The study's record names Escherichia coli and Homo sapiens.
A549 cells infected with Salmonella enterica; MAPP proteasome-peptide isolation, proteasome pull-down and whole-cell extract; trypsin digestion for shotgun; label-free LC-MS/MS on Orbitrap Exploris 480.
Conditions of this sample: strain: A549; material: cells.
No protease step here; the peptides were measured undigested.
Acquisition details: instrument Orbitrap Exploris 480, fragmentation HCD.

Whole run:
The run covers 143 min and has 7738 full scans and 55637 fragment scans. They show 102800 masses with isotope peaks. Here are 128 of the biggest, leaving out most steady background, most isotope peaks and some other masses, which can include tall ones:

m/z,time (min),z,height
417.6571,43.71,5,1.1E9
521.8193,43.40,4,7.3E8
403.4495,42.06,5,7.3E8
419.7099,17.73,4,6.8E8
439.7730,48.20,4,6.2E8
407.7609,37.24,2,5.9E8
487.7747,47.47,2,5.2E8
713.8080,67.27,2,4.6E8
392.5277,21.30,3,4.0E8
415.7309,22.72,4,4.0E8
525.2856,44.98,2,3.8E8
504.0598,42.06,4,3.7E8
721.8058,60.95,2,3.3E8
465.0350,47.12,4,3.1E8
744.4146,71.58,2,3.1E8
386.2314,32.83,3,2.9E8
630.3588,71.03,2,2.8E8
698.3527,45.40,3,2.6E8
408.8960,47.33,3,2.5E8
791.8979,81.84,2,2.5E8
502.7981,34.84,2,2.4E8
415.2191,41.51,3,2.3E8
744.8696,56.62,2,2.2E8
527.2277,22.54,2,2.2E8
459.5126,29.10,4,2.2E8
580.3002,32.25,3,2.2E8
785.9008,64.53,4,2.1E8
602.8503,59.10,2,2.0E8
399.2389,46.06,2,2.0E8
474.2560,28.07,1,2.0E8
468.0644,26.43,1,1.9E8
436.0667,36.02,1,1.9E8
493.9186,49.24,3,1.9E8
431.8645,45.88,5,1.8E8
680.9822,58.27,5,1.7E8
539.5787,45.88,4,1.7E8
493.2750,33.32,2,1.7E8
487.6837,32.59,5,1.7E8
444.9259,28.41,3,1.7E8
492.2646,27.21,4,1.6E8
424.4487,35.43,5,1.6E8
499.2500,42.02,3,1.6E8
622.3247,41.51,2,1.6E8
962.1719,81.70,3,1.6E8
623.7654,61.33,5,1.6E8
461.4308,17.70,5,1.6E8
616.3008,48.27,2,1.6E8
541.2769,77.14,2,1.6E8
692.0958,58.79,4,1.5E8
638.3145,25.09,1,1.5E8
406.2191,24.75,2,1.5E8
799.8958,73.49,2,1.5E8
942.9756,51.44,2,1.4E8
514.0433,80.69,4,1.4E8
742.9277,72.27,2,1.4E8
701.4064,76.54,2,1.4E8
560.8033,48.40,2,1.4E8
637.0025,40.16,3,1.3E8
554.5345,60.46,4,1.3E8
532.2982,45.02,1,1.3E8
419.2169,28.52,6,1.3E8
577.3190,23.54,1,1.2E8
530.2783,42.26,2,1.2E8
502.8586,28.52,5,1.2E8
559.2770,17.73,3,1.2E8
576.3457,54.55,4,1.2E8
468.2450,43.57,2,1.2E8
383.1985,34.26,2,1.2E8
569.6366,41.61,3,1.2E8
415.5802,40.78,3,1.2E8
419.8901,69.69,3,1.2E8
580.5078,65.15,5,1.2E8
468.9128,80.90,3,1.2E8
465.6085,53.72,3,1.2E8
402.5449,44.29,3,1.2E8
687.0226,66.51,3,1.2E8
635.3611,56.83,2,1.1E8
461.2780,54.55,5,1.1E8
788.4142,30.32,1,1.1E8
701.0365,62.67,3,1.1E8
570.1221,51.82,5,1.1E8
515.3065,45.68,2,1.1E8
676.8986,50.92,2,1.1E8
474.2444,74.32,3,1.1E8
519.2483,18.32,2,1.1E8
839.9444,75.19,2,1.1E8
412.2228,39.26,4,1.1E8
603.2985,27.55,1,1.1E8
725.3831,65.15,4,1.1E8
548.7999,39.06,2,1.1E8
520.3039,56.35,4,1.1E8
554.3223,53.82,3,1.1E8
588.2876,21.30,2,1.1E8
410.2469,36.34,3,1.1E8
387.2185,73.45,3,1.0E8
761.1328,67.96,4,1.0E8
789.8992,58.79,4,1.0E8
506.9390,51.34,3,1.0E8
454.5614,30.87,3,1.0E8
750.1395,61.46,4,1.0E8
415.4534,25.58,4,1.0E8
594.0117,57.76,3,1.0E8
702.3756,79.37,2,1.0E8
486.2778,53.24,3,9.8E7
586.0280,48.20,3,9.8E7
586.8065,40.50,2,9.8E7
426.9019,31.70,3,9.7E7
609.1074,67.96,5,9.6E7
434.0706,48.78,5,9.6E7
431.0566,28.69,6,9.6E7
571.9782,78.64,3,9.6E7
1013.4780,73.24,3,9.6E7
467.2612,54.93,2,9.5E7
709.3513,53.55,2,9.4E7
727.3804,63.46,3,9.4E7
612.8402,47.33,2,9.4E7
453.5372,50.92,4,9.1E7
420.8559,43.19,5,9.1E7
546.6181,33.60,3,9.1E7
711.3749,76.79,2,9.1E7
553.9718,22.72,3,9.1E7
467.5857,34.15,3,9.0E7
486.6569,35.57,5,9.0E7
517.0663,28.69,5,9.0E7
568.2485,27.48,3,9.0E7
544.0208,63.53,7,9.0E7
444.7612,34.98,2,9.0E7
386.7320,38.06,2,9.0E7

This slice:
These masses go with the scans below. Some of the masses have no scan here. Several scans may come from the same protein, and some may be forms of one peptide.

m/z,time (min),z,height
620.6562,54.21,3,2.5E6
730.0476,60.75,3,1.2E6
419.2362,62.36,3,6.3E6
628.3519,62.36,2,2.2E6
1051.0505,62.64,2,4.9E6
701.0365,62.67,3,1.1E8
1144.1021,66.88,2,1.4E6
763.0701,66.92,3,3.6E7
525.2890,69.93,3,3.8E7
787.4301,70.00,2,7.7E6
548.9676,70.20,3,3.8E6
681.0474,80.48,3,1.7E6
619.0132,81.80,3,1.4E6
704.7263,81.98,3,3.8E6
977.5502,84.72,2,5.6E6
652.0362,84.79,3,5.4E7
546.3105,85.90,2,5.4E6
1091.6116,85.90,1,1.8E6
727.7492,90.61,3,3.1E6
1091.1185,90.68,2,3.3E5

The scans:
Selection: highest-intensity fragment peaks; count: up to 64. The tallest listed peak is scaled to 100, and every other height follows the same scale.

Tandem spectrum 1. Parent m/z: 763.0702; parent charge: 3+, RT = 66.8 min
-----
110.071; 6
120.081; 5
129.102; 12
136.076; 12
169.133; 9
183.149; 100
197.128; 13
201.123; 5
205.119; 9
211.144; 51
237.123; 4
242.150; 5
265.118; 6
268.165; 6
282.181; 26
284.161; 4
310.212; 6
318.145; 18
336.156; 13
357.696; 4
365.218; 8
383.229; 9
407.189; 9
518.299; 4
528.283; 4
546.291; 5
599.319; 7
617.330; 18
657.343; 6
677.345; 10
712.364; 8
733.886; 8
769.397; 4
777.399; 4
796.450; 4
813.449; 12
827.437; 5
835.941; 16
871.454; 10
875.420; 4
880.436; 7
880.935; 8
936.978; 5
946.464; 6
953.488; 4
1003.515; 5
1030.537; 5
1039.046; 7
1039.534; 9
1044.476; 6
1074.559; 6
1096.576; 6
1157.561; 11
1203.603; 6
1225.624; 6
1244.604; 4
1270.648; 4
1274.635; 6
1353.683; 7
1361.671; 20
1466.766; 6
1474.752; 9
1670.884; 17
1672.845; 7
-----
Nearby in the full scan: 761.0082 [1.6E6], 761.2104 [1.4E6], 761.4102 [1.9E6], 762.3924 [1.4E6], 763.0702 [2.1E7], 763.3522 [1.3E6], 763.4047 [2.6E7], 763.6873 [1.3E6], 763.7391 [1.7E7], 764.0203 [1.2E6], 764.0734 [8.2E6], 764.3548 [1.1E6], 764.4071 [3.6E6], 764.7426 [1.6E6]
Peak assignments:
205.119	y2
712.364	y6
875.420	y7
946.464	y8
1074.559	y9
1203.603	y10
1274.635	y11
1361.671	y12
1474.752	y13
1670.884	y15
835.941	y15²⁺
871.454	y16²⁺
1003.515	y18²⁺
211.144	b2
282.181	b3
383.229	b4
546.291	b5
617.330	b6
813.449	b8
365.218	b4-H2O
528.283	b5-H2O
599.319	b6-H2O
183.149	a2
518.299	a5
169.133	internal-PV-CO
197.128	internal-PV
201.123	internal-IS
237.123	internal-TY-CO
242.150	internal-QL
265.118	internal-TY
268.165	internal-APV
310.212	internal-PVI
318.145	internal-ATY-H2O
336.156	internal-ATY
407.189	internal-ATYA
110.071	imm. H
136.076	imm. Y
Possible sequences:
#1 PLATYAPVISAEKAYHEQLSV | 99%
Source protein: Tubulin alpha-1B chain (TUBA1B, P68363) (or a close relative)

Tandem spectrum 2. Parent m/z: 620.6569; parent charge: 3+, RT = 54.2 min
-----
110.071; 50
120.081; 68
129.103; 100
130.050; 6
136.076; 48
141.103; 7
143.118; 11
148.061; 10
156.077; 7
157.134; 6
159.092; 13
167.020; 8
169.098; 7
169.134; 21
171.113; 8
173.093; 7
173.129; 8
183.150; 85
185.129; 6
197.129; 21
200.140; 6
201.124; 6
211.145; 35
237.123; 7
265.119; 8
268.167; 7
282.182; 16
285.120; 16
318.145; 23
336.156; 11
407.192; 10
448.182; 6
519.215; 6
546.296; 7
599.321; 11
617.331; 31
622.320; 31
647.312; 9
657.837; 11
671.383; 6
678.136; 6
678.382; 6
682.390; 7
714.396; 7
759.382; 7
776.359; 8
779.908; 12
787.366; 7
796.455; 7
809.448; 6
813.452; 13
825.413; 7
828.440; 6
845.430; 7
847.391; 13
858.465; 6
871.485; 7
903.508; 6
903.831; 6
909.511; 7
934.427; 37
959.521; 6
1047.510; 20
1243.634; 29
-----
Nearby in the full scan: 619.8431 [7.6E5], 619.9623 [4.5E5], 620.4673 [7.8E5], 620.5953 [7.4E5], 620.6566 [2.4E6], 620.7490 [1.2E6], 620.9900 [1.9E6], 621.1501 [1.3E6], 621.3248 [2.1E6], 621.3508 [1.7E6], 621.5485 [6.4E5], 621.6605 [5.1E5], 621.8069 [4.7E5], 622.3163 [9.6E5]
Compared with scan 1, this peptide measures about 427.24 Da lighter. Shared peaks include scan 1's b2, b3, b5, b6 and b8. Shifted by that mass: that scan's y6 to 285.120 (y2 here), y7 to 448.182 (y3 here), y8 to 519.215 (y4 here), y9 to 647.312 (y5 here), y10 to 776.359 (y6 here).
Peak assignments:
148.061	y1
285.120	y2
448.182	y3
519.215	y4
647.312	y5
776.359	y6
847.391	y7
934.427	y8
1047.510	y9
1243.634	y11
622.320	y11²⁺
657.837	y12²⁺
825.413	y15²⁺
211.145	b2
282.182	b3
546.296	b5
617.331	b6
813.452	b8
130.050	y1-H2O
599.321	b6-H2O
779.908	b15-NH3²⁺
183.150	a2
141.103	internal-AP-CO
157.134	internal-LA-CO
169.098	internal-AP
169.134	internal-PV-CO
173.093	internal-AT
173.129	internal-IS-CO
185.129	internal-LA
197.129	internal-PV
200.140	internal-KA
201.124	internal-IS
237.123	internal-TY-CO
265.119	internal-TY
268.167	internal-APV
318.145	internal-ATY-H2O
336.156	internal-ATY
407.192	internal-ATYA
110.071	imm. H
136.076	imm. Y
Possible sequences:
#1 PLATYAPVISAEKAYHE | 99%
Source protein: Tubulin alpha-1B chain (TUBA1B, P68363) (or a close relative)

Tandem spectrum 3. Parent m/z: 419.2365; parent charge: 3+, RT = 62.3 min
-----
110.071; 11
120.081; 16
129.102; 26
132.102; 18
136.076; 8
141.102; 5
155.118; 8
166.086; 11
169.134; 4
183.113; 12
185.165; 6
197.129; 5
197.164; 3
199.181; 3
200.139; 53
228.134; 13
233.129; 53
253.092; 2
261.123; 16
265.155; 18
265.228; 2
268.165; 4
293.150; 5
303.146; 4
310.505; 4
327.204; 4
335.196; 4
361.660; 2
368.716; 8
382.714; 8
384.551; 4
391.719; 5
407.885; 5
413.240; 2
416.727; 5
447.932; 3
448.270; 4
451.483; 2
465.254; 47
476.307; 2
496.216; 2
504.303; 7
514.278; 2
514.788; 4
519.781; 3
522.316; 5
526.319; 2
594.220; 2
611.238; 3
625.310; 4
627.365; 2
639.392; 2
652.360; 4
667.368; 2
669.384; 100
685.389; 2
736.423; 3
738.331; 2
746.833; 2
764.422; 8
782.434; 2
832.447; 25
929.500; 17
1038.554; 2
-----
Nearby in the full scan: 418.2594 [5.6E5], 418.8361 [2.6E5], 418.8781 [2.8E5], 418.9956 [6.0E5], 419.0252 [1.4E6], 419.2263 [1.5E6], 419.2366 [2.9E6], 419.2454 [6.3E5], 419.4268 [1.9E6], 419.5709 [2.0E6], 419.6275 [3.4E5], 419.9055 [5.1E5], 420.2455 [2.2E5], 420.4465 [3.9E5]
Peak assignments:
166.086	y1
303.146	y2
669.384	y5
335.196	y5²⁺
832.447	y6
416.727	y6²⁺
929.500	y7
465.254	y7²⁺
310.505	y7³⁺
514.788	y8²⁺
228.134	b2
327.204	b3
652.360	y5-NH3
200.139	a2
169.134	internal-VP-CO
197.129	internal-VP
233.129	internal-PY-CO
261.123	internal-PY
504.303	internal-PRIH
514.278	internal-PYPR
627.365	internal-PYPRI
764.422	internal-PYPRIH
110.071	imm. H
120.081	imm. F
136.076	imm. Y
Possible sequences:
#1 NLVPYPRIHF | 99%
Source protein: Tubulin alpha-1B chain (TUBA1B, P68363) (or a close relative)

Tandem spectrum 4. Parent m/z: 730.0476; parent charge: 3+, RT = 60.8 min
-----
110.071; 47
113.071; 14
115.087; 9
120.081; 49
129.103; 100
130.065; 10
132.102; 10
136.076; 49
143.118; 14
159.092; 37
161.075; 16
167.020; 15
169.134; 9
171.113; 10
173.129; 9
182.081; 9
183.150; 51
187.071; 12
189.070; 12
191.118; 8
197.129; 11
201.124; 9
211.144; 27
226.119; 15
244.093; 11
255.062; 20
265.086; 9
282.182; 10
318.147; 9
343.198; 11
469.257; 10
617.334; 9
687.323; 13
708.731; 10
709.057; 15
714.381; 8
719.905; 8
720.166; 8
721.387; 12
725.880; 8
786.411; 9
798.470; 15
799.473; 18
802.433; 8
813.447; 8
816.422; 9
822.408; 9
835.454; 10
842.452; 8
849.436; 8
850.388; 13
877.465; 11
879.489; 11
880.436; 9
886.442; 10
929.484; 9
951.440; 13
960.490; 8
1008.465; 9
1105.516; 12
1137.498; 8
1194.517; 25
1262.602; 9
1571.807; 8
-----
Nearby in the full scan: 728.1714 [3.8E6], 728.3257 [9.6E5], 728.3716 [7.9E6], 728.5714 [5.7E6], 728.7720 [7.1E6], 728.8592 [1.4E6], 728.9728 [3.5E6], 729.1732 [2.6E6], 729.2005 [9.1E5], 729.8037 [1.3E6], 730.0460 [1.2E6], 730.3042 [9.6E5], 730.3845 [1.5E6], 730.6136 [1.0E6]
Relative to scan 1, the neutral mass is about 99.07 Da lighter. The peaks in common include that scan's b2, b3, b6 and b8. Shifted by that mass, divided by the ion's charge: scan 1's y12 to 1262.602 (y11 here), y15 to 1571.807 (y14 here), y15²⁺ to 786.411 (y14²⁺ here).
Peak assignments:
1262.602	y11
1571.807	y14
786.411	y14²⁺
211.144	b2
282.182	b3
617.334	b6
714.381	b7
813.447	b8
201.124	y2-H2O
183.150	a2
110.071	imm. H
136.076	imm. Y
Possible sequences:
#1 PLATYAPVISAEKAYHEQLS | 80%
#2 something unlisted | 20%
Source protein: Tubulin alpha-1B chain (TUBA1B, P68363) (or a close relative), if the peptide is right

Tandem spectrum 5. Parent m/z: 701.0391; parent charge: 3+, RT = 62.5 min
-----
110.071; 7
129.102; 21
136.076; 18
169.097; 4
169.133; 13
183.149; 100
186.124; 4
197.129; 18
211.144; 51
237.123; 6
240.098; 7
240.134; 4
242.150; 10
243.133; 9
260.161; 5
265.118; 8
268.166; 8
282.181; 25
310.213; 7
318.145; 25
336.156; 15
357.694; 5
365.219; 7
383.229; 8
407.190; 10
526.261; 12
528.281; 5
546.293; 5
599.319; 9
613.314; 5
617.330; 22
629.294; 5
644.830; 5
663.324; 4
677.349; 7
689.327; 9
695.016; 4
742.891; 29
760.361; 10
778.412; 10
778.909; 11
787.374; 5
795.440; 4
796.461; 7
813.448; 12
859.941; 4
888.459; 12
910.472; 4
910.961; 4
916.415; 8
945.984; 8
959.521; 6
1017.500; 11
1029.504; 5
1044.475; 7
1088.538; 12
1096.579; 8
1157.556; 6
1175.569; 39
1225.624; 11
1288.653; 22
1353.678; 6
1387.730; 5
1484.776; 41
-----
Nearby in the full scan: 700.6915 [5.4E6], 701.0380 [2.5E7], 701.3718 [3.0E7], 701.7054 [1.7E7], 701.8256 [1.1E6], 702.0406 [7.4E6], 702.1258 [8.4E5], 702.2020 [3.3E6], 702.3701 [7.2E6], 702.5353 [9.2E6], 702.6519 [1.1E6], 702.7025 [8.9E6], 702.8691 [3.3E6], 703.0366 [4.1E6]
Compared with scan 1, the neutral mass is about 186.09 Da lighter. Recurring here: scan 1's b2, b3, b4, b5, b6 and b8. Moved by the same mass: scan 1's y6 to 526.261 (y4 here), y7 to 689.327 (y5 here), y8 to 760.361 (y6 here), y9 to 888.459 (y7 here), y10 to 1017.500 (y8 here).
Peak assignments:
260.161	y2
526.261	y4
689.327	y5
760.361	y6
888.459	y7
1017.500	y8
1088.538	y9
1175.569	y10
1288.653	y11
644.830	y11²⁺
1387.730	y12
1484.776	y13
742.891	y13²⁺
778.412	y14²⁺
859.941	y15²⁺
910.472	y16²⁺
945.984	y17²⁺
211.144	b2
282.181	b3
383.229	b4
546.293	b5
617.330	b6
813.448	b8
242.150	y2-H2O
243.133	y2-NH3
1157.556	y10-H2O
365.219	b4-H2O
528.281	b5-H2O
599.319	b6-H2O
795.440	b8-H2O
183.149	a2
169.097	internal-AP
169.133	internal-PV-CO
197.129	internal-PV
237.123	internal-TY-CO
265.118	internal-TY
268.166	internal-APV
310.213	internal-PVI
318.145	internal-ATY-H2O
336.156	internal-ATY
407.190	internal-ATYA
110.071	imm. H
136.076	imm. Y
778.909	y14²⁺+i
Possible sequences:
#1 PLATYAPVISAEKAYHEQL | 99%
Source protein: Tubulin alpha-1B chain (TUBA1B, P68363) (or a close relative)

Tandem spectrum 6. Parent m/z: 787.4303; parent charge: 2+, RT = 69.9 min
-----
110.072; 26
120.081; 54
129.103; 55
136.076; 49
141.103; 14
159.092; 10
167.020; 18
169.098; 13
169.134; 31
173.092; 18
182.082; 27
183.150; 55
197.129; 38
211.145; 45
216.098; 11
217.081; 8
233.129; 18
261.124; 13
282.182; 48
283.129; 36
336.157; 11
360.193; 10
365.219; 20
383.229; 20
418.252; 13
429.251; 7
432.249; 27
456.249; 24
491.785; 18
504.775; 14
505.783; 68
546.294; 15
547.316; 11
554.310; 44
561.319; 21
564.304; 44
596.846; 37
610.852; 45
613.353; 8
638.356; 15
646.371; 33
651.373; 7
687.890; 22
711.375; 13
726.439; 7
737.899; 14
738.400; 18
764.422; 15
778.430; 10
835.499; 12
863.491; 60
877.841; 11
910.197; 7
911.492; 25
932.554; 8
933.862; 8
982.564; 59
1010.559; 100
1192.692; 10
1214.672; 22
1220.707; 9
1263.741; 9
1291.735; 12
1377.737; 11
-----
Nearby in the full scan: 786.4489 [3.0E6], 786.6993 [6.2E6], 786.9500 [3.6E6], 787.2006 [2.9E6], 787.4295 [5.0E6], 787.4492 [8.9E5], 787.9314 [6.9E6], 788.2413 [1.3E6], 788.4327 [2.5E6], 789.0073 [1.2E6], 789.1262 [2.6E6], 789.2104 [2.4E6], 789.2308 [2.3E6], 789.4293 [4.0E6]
Peak assignments:
182.082	y1
283.129	y2
564.304	y5
711.375	y6
1214.672	y10
1377.737	y11
737.899	y12²⁺
197.129	b2
360.193	b3
613.353	b5
726.439	b6
863.491	b7
432.249	b7²⁺
1010.559	b8
505.783	b8²⁺
554.310	b9²⁺
1220.707	b10
610.852	b10²⁺
1291.735	b11
646.371	b11²⁺
336.157	y3-H2O
546.294	y5-H2O
687.890	b12-H2O²⁺
169.134	a2
835.499	a7
982.564	a8
1263.741	a11
778.430	prec-H2O²⁺
173.092	internal-AT
183.150	internal-PL-CO
211.145	internal-PL
233.129	internal-PY-CO
261.124	internal-PY
282.182	internal-PLA
383.229	internal-PLAT
429.251	internal-FPLA
651.373	internal-PRIHF
764.422	internal-PYPRIH
110.072	imm. H
120.081	imm. F
136.076	imm. Y
738.400	y12²⁺+i
Possible sequences:
#1 VPYPRIHFPLATY | 99%
Source protein: Tubulin alpha-1B chain (TUBA1B, P68363) (or a close relative)

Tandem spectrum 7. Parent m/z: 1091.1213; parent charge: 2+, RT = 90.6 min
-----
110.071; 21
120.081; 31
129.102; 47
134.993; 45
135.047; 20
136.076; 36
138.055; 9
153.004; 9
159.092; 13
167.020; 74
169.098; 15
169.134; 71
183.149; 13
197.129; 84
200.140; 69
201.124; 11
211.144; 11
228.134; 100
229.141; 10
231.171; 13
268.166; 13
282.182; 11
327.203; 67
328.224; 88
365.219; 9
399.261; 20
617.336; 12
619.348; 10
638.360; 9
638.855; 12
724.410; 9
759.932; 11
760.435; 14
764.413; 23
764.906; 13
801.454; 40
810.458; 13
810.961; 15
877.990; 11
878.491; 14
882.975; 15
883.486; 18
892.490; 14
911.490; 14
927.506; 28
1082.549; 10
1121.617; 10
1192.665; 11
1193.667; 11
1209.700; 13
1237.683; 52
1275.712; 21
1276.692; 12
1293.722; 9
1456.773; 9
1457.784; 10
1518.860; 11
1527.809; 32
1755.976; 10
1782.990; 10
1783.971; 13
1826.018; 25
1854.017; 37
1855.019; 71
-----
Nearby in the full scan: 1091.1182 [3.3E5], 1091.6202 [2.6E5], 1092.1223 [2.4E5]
Against scan 3, this peptide measures about 925.54 Da heavier. Recurring here: that scan's b2 and b3. Shifted by that mass: that scan's y7 to 1855.019 (y16 here).
Peak assignments:
231.171	y2
328.224	y3
399.261	y4
1855.019	y16
228.134	b2
327.203	b3
1237.683	b10
619.348	b10²⁺
724.410	b12²⁺
1518.860	b13
759.932	b13²⁺
810.458	b14²⁺
1782.990	b15
1854.017	b16
927.506	b16²⁺
801.454	b14-H2O²⁺
882.975	b15-H2O²⁺
883.486	b15-NH3²⁺
200.140	a2
1826.018	a16
169.098	internal-AP
169.134	internal-VP-CO
183.149	internal-PL-CO
197.129	internal-VP
211.144	internal-PL
268.166	internal-APV
282.182	internal-PLA
110.071	imm. H
120.081	imm. F
136.076	imm. Y
760.435	b13²⁺+i
810.961	b14²⁺+i
Possible sequences:
#1 NLVPYPRIHFPLATYAPVI | 90%
Source protein: Tubulin alpha-1B chain (TUBA1B, P68363) (or a close relative)

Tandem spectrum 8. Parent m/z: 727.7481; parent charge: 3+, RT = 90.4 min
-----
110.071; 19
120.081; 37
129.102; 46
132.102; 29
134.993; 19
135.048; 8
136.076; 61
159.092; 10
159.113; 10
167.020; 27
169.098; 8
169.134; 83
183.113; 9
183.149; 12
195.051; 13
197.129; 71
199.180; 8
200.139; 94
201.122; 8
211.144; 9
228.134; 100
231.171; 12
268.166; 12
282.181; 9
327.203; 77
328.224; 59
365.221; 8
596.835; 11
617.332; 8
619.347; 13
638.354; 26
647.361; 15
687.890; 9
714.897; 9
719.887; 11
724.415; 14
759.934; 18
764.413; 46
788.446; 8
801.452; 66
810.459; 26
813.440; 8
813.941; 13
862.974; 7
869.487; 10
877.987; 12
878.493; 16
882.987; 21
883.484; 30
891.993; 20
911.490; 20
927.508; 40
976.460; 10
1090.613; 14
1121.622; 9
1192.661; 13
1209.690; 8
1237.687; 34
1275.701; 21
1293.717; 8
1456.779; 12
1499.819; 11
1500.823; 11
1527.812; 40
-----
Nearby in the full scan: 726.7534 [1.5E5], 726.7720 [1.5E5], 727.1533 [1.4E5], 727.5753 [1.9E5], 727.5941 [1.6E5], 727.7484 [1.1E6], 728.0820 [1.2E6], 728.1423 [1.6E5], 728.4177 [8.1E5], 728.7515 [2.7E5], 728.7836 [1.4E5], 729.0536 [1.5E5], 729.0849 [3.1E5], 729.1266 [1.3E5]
The same neutral mass as scan 7, in a different charge state and at about the same time. Recurring here: scan 7's b10, b10²⁺, b12²⁺, b13²⁺, b14²⁺, b16²⁺, y2 and y3.
Peak assignments:
132.102	y1
231.171	y2
328.224	y3
228.134	b2
327.203	b3
1090.613	b9
1237.687	b10
619.347	b10²⁺
724.415	b12²⁺
759.934	b13²⁺
810.459	b14²⁺
891.993	b15²⁺
927.508	b16²⁺
801.452	b14-H2O²⁺
882.987	b15-H2O²⁺
883.484	b15-NH3²⁺
200.139	a2
1209.690	a10
169.098	internal-AP
169.134	internal-VP-CO
183.149	internal-PL-CO
197.129	internal-VP
211.144	internal-PL
268.166	internal-APV
282.181	internal-PLA
617.332	internal-PLATYA
110.071	imm. H
120.081	imm. F
136.076	imm. Y
Possible sequences:
#1 NLVPYPRIHFPLATYAPVI | 99%
Source protein: Tubulin alpha-1B chain (TUBA1B, P68363) (or a close relative)

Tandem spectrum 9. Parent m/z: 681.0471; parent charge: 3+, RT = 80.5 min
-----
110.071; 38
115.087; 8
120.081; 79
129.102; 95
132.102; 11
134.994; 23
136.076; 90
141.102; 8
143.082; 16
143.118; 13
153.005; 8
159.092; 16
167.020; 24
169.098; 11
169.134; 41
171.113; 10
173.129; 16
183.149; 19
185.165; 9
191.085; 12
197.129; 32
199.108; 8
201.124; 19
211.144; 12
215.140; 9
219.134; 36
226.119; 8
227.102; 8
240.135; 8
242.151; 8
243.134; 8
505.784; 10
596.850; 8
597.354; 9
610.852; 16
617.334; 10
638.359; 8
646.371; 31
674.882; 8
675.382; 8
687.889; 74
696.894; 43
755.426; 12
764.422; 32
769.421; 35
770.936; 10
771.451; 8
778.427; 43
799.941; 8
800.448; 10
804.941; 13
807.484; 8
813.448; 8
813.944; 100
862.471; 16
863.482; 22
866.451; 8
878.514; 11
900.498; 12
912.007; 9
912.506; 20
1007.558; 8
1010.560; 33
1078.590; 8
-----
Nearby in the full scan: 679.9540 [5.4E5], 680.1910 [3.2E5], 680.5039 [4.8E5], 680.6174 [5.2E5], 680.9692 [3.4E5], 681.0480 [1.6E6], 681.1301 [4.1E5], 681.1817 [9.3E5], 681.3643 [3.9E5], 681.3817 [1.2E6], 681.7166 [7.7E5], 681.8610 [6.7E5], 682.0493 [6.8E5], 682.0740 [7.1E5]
Compared with scan 6, this peptide measures about 467.27 Da heavier. Recurring here: scan 6's b2, b7, b8, b8²⁺, b10²⁺ and b11²⁺.
Peak assignments:
219.134	y2
197.129	b2
863.482	b7
1010.560	b8
505.784	b8²⁺
610.852	b10²⁺
646.371	b11²⁺
696.894	b12²⁺
778.427	b13²⁺
813.944	b14²⁺
862.471	b15²⁺
912.007	b16²⁺
201.124	y2-H2O
687.889	b12-H2O²⁺
769.421	b13-H2O²⁺
804.941	b14-H2O²⁺
169.134	a2
141.102	internal-AP-CO
169.098	internal-AP
183.149	internal-PL-CO
211.144	internal-PL
617.334	internal-PLATYA
764.422	internal-PYPRIH
110.071	imm. H
120.081	imm. F
136.076	imm. Y
912.506	b16²⁺+i
Possible sequences:
#1 VPYPRIHFPLATYAPVIS | 99%
Source protein: Tubulin alpha-1B chain (TUBA1B, P68363) (or a close relative)

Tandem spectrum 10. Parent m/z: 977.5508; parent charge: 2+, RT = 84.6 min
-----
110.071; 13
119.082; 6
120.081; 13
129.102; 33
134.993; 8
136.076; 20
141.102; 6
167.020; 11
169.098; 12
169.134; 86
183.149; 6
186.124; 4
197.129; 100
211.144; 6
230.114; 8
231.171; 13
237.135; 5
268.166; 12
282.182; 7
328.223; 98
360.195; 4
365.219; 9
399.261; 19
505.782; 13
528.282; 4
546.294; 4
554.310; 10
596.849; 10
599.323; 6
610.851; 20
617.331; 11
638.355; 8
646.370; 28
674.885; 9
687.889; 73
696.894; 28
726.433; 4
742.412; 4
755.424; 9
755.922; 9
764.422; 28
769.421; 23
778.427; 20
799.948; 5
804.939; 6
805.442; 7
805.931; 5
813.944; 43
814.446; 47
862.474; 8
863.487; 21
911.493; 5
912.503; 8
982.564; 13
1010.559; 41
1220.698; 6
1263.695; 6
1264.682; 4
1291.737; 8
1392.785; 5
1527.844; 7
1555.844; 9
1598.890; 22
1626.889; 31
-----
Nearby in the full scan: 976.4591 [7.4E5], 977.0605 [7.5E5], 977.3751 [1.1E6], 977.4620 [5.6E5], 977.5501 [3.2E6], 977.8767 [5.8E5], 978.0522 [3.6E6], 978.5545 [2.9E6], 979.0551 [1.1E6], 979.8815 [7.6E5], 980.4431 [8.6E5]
Against scan 9, the neutral mass is about 87.03 Da lighter. Recurring here: that scan's b8, b8²⁺, b10²⁺, b11²⁺, b12²⁺, b13²⁺, b14²⁺ and b15²⁺.
Peak assignments:
231.171	y2
328.223	y3
399.261	y4
197.129	b2
360.195	b3
726.433	b6
863.487	b7
1010.559	b8
505.782	b8²⁺
554.310	b9²⁺
1220.698	b10
610.851	b10²⁺
1291.737	b11
646.370	b11²⁺
1392.785	b12
696.894	b12²⁺
1555.844	b13
778.427	b13²⁺
1626.889	b14
813.944	b14²⁺
862.474	b15²⁺
687.889	b12-H2O²⁺
769.421	b13-H2O²⁺
804.939	b14-H2O²⁺
169.134	a2
982.564	a8
1527.844	a13
1598.890	a14
141.102	internal-AP-CO
169.098	internal-AP
183.149	internal-PL-CO
211.144	internal-PL
268.166	internal-APV
282.182	internal-PLA
546.294	internal-PLATY
617.331	internal-PLATYA
764.422	internal-PYPRIH
110.071	imm. H
120.081	imm. F
136.076	imm. Y
805.442	b14-H2O²⁺+i
814.446	b14²⁺+i
Possible sequences:
#1 VPYPRIHFPLATYAPVI | 99%
Source protein: Tubulin alpha-1B chain (TUBA1B, P68363) (or a close relative)

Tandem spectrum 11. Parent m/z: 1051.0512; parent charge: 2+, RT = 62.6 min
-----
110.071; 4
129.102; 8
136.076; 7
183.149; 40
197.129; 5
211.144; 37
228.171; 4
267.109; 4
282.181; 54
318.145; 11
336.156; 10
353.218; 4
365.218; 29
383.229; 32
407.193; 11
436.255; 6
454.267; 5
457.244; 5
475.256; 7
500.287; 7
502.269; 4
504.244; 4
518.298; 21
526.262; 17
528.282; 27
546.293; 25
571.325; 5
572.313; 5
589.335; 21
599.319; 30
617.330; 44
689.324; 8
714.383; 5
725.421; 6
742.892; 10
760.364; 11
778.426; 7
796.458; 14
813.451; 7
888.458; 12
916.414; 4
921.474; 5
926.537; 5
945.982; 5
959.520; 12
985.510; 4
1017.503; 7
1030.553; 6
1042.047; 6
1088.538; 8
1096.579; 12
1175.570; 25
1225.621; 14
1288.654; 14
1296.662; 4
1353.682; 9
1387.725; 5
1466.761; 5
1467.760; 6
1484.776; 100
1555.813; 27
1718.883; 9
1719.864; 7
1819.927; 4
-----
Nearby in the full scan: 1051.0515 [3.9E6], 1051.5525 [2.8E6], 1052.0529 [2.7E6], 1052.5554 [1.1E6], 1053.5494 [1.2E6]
Same neutral mass as scan 5, at another charge and at about the same time. The peaks in common include that scan's y8, y9, y10, y11, y12, y13, y13²⁺ and y17²⁺.
Peak assignments:
526.262	y4
689.324	y5
760.364	y6
888.458	y7
1017.503	y8
1088.538	y9
1175.570	y10
1288.654	y11
1387.725	y12
1484.776	y13
742.892	y13²⁺
1555.813	y14
1718.883	y15
1819.927	y16
945.982	y17²⁺
211.144	b2
282.181	b3
383.229	b4
546.293	b5
617.330	b6
714.383	b7
813.451	b8
926.537	b9
921.474	b17²⁺
985.510	b18²⁺
1466.761	y13-H2O
1467.760	y13-NH3
365.218	b4-H2O
528.282	b5-H2O
599.319	b6-H2O
183.149	a2
518.298	a5
589.335	a6
1042.047	prec-H2O²⁺
197.129	internal-PV
267.109	internal-HE
318.145	internal-ATY-H2O
336.156	internal-ATY
407.193	internal-ATYA
110.071	imm. H
136.076	imm. Y
Possible sequences:
#1 PLATYAPVISAEKAYHEQL | 99%
Source protein: Tubulin alpha-1B chain (TUBA1B, P68363) (or a close relative)

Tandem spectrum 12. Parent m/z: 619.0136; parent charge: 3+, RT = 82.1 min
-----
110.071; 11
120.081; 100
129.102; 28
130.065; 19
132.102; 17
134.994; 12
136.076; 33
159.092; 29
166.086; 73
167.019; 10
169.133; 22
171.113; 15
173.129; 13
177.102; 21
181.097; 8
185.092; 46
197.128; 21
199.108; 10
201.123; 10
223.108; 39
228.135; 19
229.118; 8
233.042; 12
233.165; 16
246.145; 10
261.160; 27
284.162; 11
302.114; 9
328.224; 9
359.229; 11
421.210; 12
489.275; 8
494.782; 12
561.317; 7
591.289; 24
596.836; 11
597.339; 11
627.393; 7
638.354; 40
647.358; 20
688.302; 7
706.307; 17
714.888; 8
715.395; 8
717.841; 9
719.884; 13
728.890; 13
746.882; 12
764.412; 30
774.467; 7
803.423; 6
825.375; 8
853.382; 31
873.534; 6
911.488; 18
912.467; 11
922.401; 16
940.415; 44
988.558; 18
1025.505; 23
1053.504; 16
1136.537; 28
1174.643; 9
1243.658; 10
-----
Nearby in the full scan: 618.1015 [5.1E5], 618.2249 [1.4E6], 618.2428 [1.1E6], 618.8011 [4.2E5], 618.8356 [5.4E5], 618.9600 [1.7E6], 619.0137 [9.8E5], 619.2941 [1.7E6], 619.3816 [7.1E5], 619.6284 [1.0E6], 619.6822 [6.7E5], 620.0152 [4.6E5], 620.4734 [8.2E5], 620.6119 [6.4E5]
Compared with scan 10, the neutral mass is about 99.07 Da lighter. The peaks in common include scan 10's y3. Moved by the same mass, divided by the ion's charge: that scan's b8 to 911.488 (b7 here), b10²⁺ to 561.317 (b9²⁺ here), b11²⁺ to 596.836 (b10²⁺ here), b12²⁺ to 647.358 (b11²⁺ here), b13²⁺ to 728.890 (b12²⁺ here).
Peak assignments:
132.102	y1
328.224	y3
911.488	b7
561.317	b9²⁺
596.836	b10²⁺
647.358	b11²⁺
728.890	b12²⁺
1174.643	b10-H2O
638.354	b11-H2O²⁺
719.884	b12-H2O²⁺
110.071	imm. H
120.081	imm. F
136.076	imm. Y
597.339	b10²⁺+i
Possible sequences:
#1 PYPRIHFPLATYAPVI | 99%
Source protein: Tubulin alpha-1B chain (TUBA1B, P68363) (or a close relative)

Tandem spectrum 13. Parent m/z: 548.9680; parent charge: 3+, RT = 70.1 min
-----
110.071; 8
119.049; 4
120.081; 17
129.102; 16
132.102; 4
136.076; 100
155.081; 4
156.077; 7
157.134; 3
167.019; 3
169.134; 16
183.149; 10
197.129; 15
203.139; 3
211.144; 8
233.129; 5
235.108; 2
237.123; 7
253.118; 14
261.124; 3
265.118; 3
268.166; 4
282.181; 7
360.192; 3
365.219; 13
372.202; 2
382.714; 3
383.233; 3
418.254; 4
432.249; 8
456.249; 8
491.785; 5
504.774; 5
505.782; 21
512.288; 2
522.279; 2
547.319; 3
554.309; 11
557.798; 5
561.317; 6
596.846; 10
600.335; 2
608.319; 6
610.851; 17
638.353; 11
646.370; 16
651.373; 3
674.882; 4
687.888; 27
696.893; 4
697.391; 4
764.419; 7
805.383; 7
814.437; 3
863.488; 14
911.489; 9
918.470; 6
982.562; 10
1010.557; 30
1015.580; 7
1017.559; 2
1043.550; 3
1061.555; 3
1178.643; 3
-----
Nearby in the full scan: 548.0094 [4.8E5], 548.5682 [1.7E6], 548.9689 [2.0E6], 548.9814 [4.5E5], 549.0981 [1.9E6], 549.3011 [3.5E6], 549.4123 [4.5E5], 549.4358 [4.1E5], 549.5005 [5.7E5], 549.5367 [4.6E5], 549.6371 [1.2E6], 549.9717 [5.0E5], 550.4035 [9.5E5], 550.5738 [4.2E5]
Relative to scan 6, this peptide measures about 71.04 Da heavier. Recurring here: that scan's b3, b7, b7²⁺, b8, b8²⁺, b9²⁺, b10²⁺ and b11²⁺. Shifted by that mass: that scan's y1 to 253.118 (y2 here).
Peak assignments:
253.118	y2
197.129	b2
360.192	b3
863.488	b7
432.249	b7²⁺
1010.557	b8
505.782	b8²⁺
554.309	b9²⁺
610.851	b10²⁺
646.370	b11²⁺
696.893	b12²⁺
235.108	y2-H2O
687.888	b12-H2O²⁺
169.134	a2
982.562	a8
183.149	internal-PL-CO
211.144	internal-PL
233.129	internal-PY-CO
237.123	internal-TY-CO
261.124	internal-PY
265.118	internal-TY
282.181	internal-PLA
651.373	internal-PRIHF
764.419	internal-PYPRIH
110.071	imm. H
120.081	imm. F
136.076	imm. Y
697.391	b12²⁺+i
Possible sequences:
#1 VPYPRIHFPLATYA | 99%
Source protein: Tubulin alpha-1B chain (TUBA1B, P68363) (or a close relative)

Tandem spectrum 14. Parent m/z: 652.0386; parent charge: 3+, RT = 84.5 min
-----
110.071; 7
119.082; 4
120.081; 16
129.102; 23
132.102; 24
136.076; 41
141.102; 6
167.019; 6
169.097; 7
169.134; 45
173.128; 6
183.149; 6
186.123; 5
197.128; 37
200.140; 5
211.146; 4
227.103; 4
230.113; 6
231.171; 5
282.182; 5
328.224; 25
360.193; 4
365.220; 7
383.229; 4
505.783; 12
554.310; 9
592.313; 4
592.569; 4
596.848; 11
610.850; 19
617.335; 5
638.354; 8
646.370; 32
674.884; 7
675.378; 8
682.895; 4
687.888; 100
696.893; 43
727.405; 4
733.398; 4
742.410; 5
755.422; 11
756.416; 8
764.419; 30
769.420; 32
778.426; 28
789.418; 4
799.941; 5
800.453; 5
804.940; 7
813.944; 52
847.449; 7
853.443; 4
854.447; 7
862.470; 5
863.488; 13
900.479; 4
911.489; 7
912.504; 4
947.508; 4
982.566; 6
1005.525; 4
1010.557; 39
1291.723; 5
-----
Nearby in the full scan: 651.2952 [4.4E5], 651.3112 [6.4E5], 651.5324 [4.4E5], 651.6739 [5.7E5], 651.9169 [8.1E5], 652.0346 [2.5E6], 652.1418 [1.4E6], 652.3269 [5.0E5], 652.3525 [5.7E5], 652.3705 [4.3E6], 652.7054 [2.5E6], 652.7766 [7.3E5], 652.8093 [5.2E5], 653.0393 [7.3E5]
Same neutral mass as scan 10, at another charge and at about the same time. Recurring here: scan 10's b11, b11²⁺, b12²⁺, b13²⁺, b14²⁺, b15²⁺, y2 and y3.
Peak assignments:
132.102	y1
231.171	y2
328.224	y3
197.128	b2
360.193	b3
863.488	b7
1010.557	b8
505.783	b8²⁺
554.310	b9²⁺
610.850	b10²⁺
1291.723	b11
646.370	b11²⁺
696.893	b12²⁺
778.426	b13²⁺
813.944	b14²⁺
862.470	b15²⁺
687.888	b12-H2O²⁺
769.420	b13-H2O²⁺
804.940	b14-H2O²⁺
169.134	a2
982.566	a8
141.102	internal-AP-CO
169.097	internal-AP
183.149	internal-PL-CO
211.146	internal-PL
282.182	internal-PLA
383.229	internal-PLAT
764.419	internal-PYPRIH
110.071	imm. H
120.081	imm. F
136.076	imm. Y
Possible sequences:
#1 VPYPRIHFPLATYAPVI | 99%
Source protein: Tubulin alpha-1B chain (TUBA1B, P68363) (or a close relative)

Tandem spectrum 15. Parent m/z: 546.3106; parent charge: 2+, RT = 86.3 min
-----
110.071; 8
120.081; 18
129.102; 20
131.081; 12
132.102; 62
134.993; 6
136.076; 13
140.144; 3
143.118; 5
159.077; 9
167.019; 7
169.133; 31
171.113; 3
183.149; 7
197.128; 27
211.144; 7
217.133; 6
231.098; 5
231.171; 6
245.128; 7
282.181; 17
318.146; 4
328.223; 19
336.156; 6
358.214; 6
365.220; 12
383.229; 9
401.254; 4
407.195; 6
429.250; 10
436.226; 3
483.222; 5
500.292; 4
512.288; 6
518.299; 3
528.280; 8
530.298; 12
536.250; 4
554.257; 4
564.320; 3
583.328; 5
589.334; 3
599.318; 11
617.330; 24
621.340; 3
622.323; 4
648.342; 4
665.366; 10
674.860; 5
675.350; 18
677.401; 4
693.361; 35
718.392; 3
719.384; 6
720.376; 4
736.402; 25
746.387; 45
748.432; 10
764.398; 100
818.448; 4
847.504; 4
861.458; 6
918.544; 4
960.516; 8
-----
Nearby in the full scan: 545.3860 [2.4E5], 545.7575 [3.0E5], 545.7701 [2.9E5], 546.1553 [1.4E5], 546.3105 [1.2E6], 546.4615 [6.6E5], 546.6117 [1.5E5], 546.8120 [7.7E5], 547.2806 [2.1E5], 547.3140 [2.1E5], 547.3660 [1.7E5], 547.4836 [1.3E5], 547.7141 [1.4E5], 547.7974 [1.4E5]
Against scan 10, this peptide measures about 862.48 Da lighter. The peaks in common include that scan's y2 and y3. Moved by the same mass: that scan's b10 to 358.214 (b3 here), b11 to 429.250 (b4 here), b12 to 530.298 (b5 here), b13 to 693.361 (b6 here), b14 to 764.398 (b7 here).
Peak assignments:
132.102	y1
231.171	y2
328.223	y3
245.128	b2
358.214	b3
429.250	b4
530.298	b5
693.361	b6
764.398	b7
861.458	b8
960.516	b9
512.288	b5-H2O
675.350	b6-H2O
746.387	b7-H2O
217.133	a2
401.254	a4
665.366	a6
736.402	a7
169.133	internal-PV-CO
183.149	internal-PL-CO
197.128	internal-PV
211.144	internal-PL
282.181	internal-PLA
318.146	internal-ATY-H2O
336.156	internal-ATY
383.229	internal-PLAT
407.195	internal-ATYA
617.330	internal-PLATYA
120.081	imm. F
136.076	imm. Y
Possible sequences:
#1 FPLATYAPVI | 99%
Source protein: Tubulin alpha-1B chain (TUBA1B, P68363) (or a close relative)

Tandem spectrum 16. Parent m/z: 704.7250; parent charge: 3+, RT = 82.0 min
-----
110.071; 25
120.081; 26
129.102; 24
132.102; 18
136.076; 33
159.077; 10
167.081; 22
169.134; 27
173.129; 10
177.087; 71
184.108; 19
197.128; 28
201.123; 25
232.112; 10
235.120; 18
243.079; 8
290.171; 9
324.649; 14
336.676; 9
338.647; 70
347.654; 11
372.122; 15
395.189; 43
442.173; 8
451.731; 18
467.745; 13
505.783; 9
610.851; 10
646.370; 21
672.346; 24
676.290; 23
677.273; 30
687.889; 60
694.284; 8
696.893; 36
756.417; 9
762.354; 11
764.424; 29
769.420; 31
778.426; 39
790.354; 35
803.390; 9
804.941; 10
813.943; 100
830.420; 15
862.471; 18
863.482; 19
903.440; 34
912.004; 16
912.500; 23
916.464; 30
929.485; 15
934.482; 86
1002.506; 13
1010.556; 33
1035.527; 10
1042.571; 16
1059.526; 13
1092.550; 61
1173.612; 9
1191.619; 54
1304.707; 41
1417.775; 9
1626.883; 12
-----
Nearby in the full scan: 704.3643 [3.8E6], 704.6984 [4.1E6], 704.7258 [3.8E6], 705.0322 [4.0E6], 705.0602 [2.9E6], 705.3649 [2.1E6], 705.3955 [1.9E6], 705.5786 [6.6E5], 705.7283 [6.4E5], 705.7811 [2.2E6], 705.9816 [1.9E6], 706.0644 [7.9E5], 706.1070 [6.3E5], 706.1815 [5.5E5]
Compared with scan 9, this peptide measures about 71.03 Da heavier. Recurring here: scan 9's b8²⁺, b10²⁺, b11²⁺, b12²⁺, b13²⁺, b14²⁺, b15²⁺ and b16²⁺. Moved by the same mass: that scan's y2 to 290.171 (y3 here).
Peak assignments:
177.087	y2
290.171	y3
197.128	b2
863.482	b7
1010.556	b8
505.783	b8²⁺
610.851	b10²⁺
646.370	b11²⁺
696.893	b12²⁺
778.426	b13²⁺
1626.883	b14
813.943	b14²⁺
862.471	b15²⁺
912.004	b16²⁺
159.077	y2-H2O
687.889	b12-H2O²⁺
769.420	b13-H2O²⁺
804.941	b14-H2O²⁺
169.134	a2
173.129	internal-IS-CO
201.123	internal-IS
764.424	internal-PYPRIH
110.071	imm. H
120.081	imm. F
136.076	imm. Y
912.500	b16²⁺+i
Possible sequences:
#1 VPYPRIHFPLATYAPVISA | 99%
Source protein: Tubulin alpha-1B chain (TUBA1B, P68363) (or a close relative)
Probably mixed in: QMEAPHIIVGTPGRVFDML, 3+, precursor 704.36. Ions: y1 132.102, y8 934.482, y9 1035.527, y10 1092.550, y11 1191.619, y12 1304.707

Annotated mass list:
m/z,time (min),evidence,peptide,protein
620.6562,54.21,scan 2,PLATYAPVISAEKAYHE,TUBA1B (or a close relative)
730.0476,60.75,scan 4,PLATYAPVISAEKAYHEQLS (uncertain),"TUBA1B (or a close relative), if the peptide is right"
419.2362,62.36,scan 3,NLVPYPRIHF,TUBA1B (or a close relative)
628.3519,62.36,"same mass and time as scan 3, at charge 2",NLVPYPRIHF,TUBA1B (or a close relative)
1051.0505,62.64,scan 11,PLATYAPVISAEKAYHEQL,TUBA1B (or a close relative)
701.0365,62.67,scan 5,PLATYAPVISAEKAYHEQL,TUBA1B (or a close relative)
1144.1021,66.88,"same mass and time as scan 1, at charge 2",PLATYAPVISAEKAYHEQLSV,TUBA1B (or a close relative)
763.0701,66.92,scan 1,PLATYAPVISAEKAYHEQLSV,TUBA1B (or a close relative)
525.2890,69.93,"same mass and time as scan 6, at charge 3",VPYPRIHFPLATY,TUBA1B (or a close relative)
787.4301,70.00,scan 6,VPYPRIHFPLATY,TUBA1B (or a close relative)
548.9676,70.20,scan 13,VPYPRIHFPLATYA,TUBA1B (or a close relative)
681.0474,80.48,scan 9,VPYPRIHFPLATYAPVIS,TUBA1B (or a close relative)
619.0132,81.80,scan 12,PYPRIHFPLATYAPVI,TUBA1B (or a close relative)
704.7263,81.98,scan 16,VPYPRIHFPLATYAPVISA,TUBA1B (or a close relative)
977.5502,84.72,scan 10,VPYPRIHFPLATYAPVI,TUBA1B (or a close relative)
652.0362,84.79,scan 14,VPYPRIHFPLATYAPVI,TUBA1B (or a close relative)
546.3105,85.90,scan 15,FPLATYAPVI,TUBA1B (or a close relative)
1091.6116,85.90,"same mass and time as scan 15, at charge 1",FPLATYAPVI,TUBA1B (or a close relative)
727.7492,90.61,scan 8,NLVPYPRIHFPLATYAPVI,TUBA1B (or a close relative)
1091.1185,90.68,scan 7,NLVPYPRIHFPLATYAPVI,TUBA1B (or a close relative)

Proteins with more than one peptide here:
- Scans 1, 2, 3, 5, 6, 7, 8, 9, 10, 11, 12, 13, 14, 15 and 16: 12 peptides of Tubulin alpha-1B chain (TUBA1B, P68363). These scans cover residues 258-288 of its 451 residues. Each could also come from a close relative. Scan 4 may belong here too.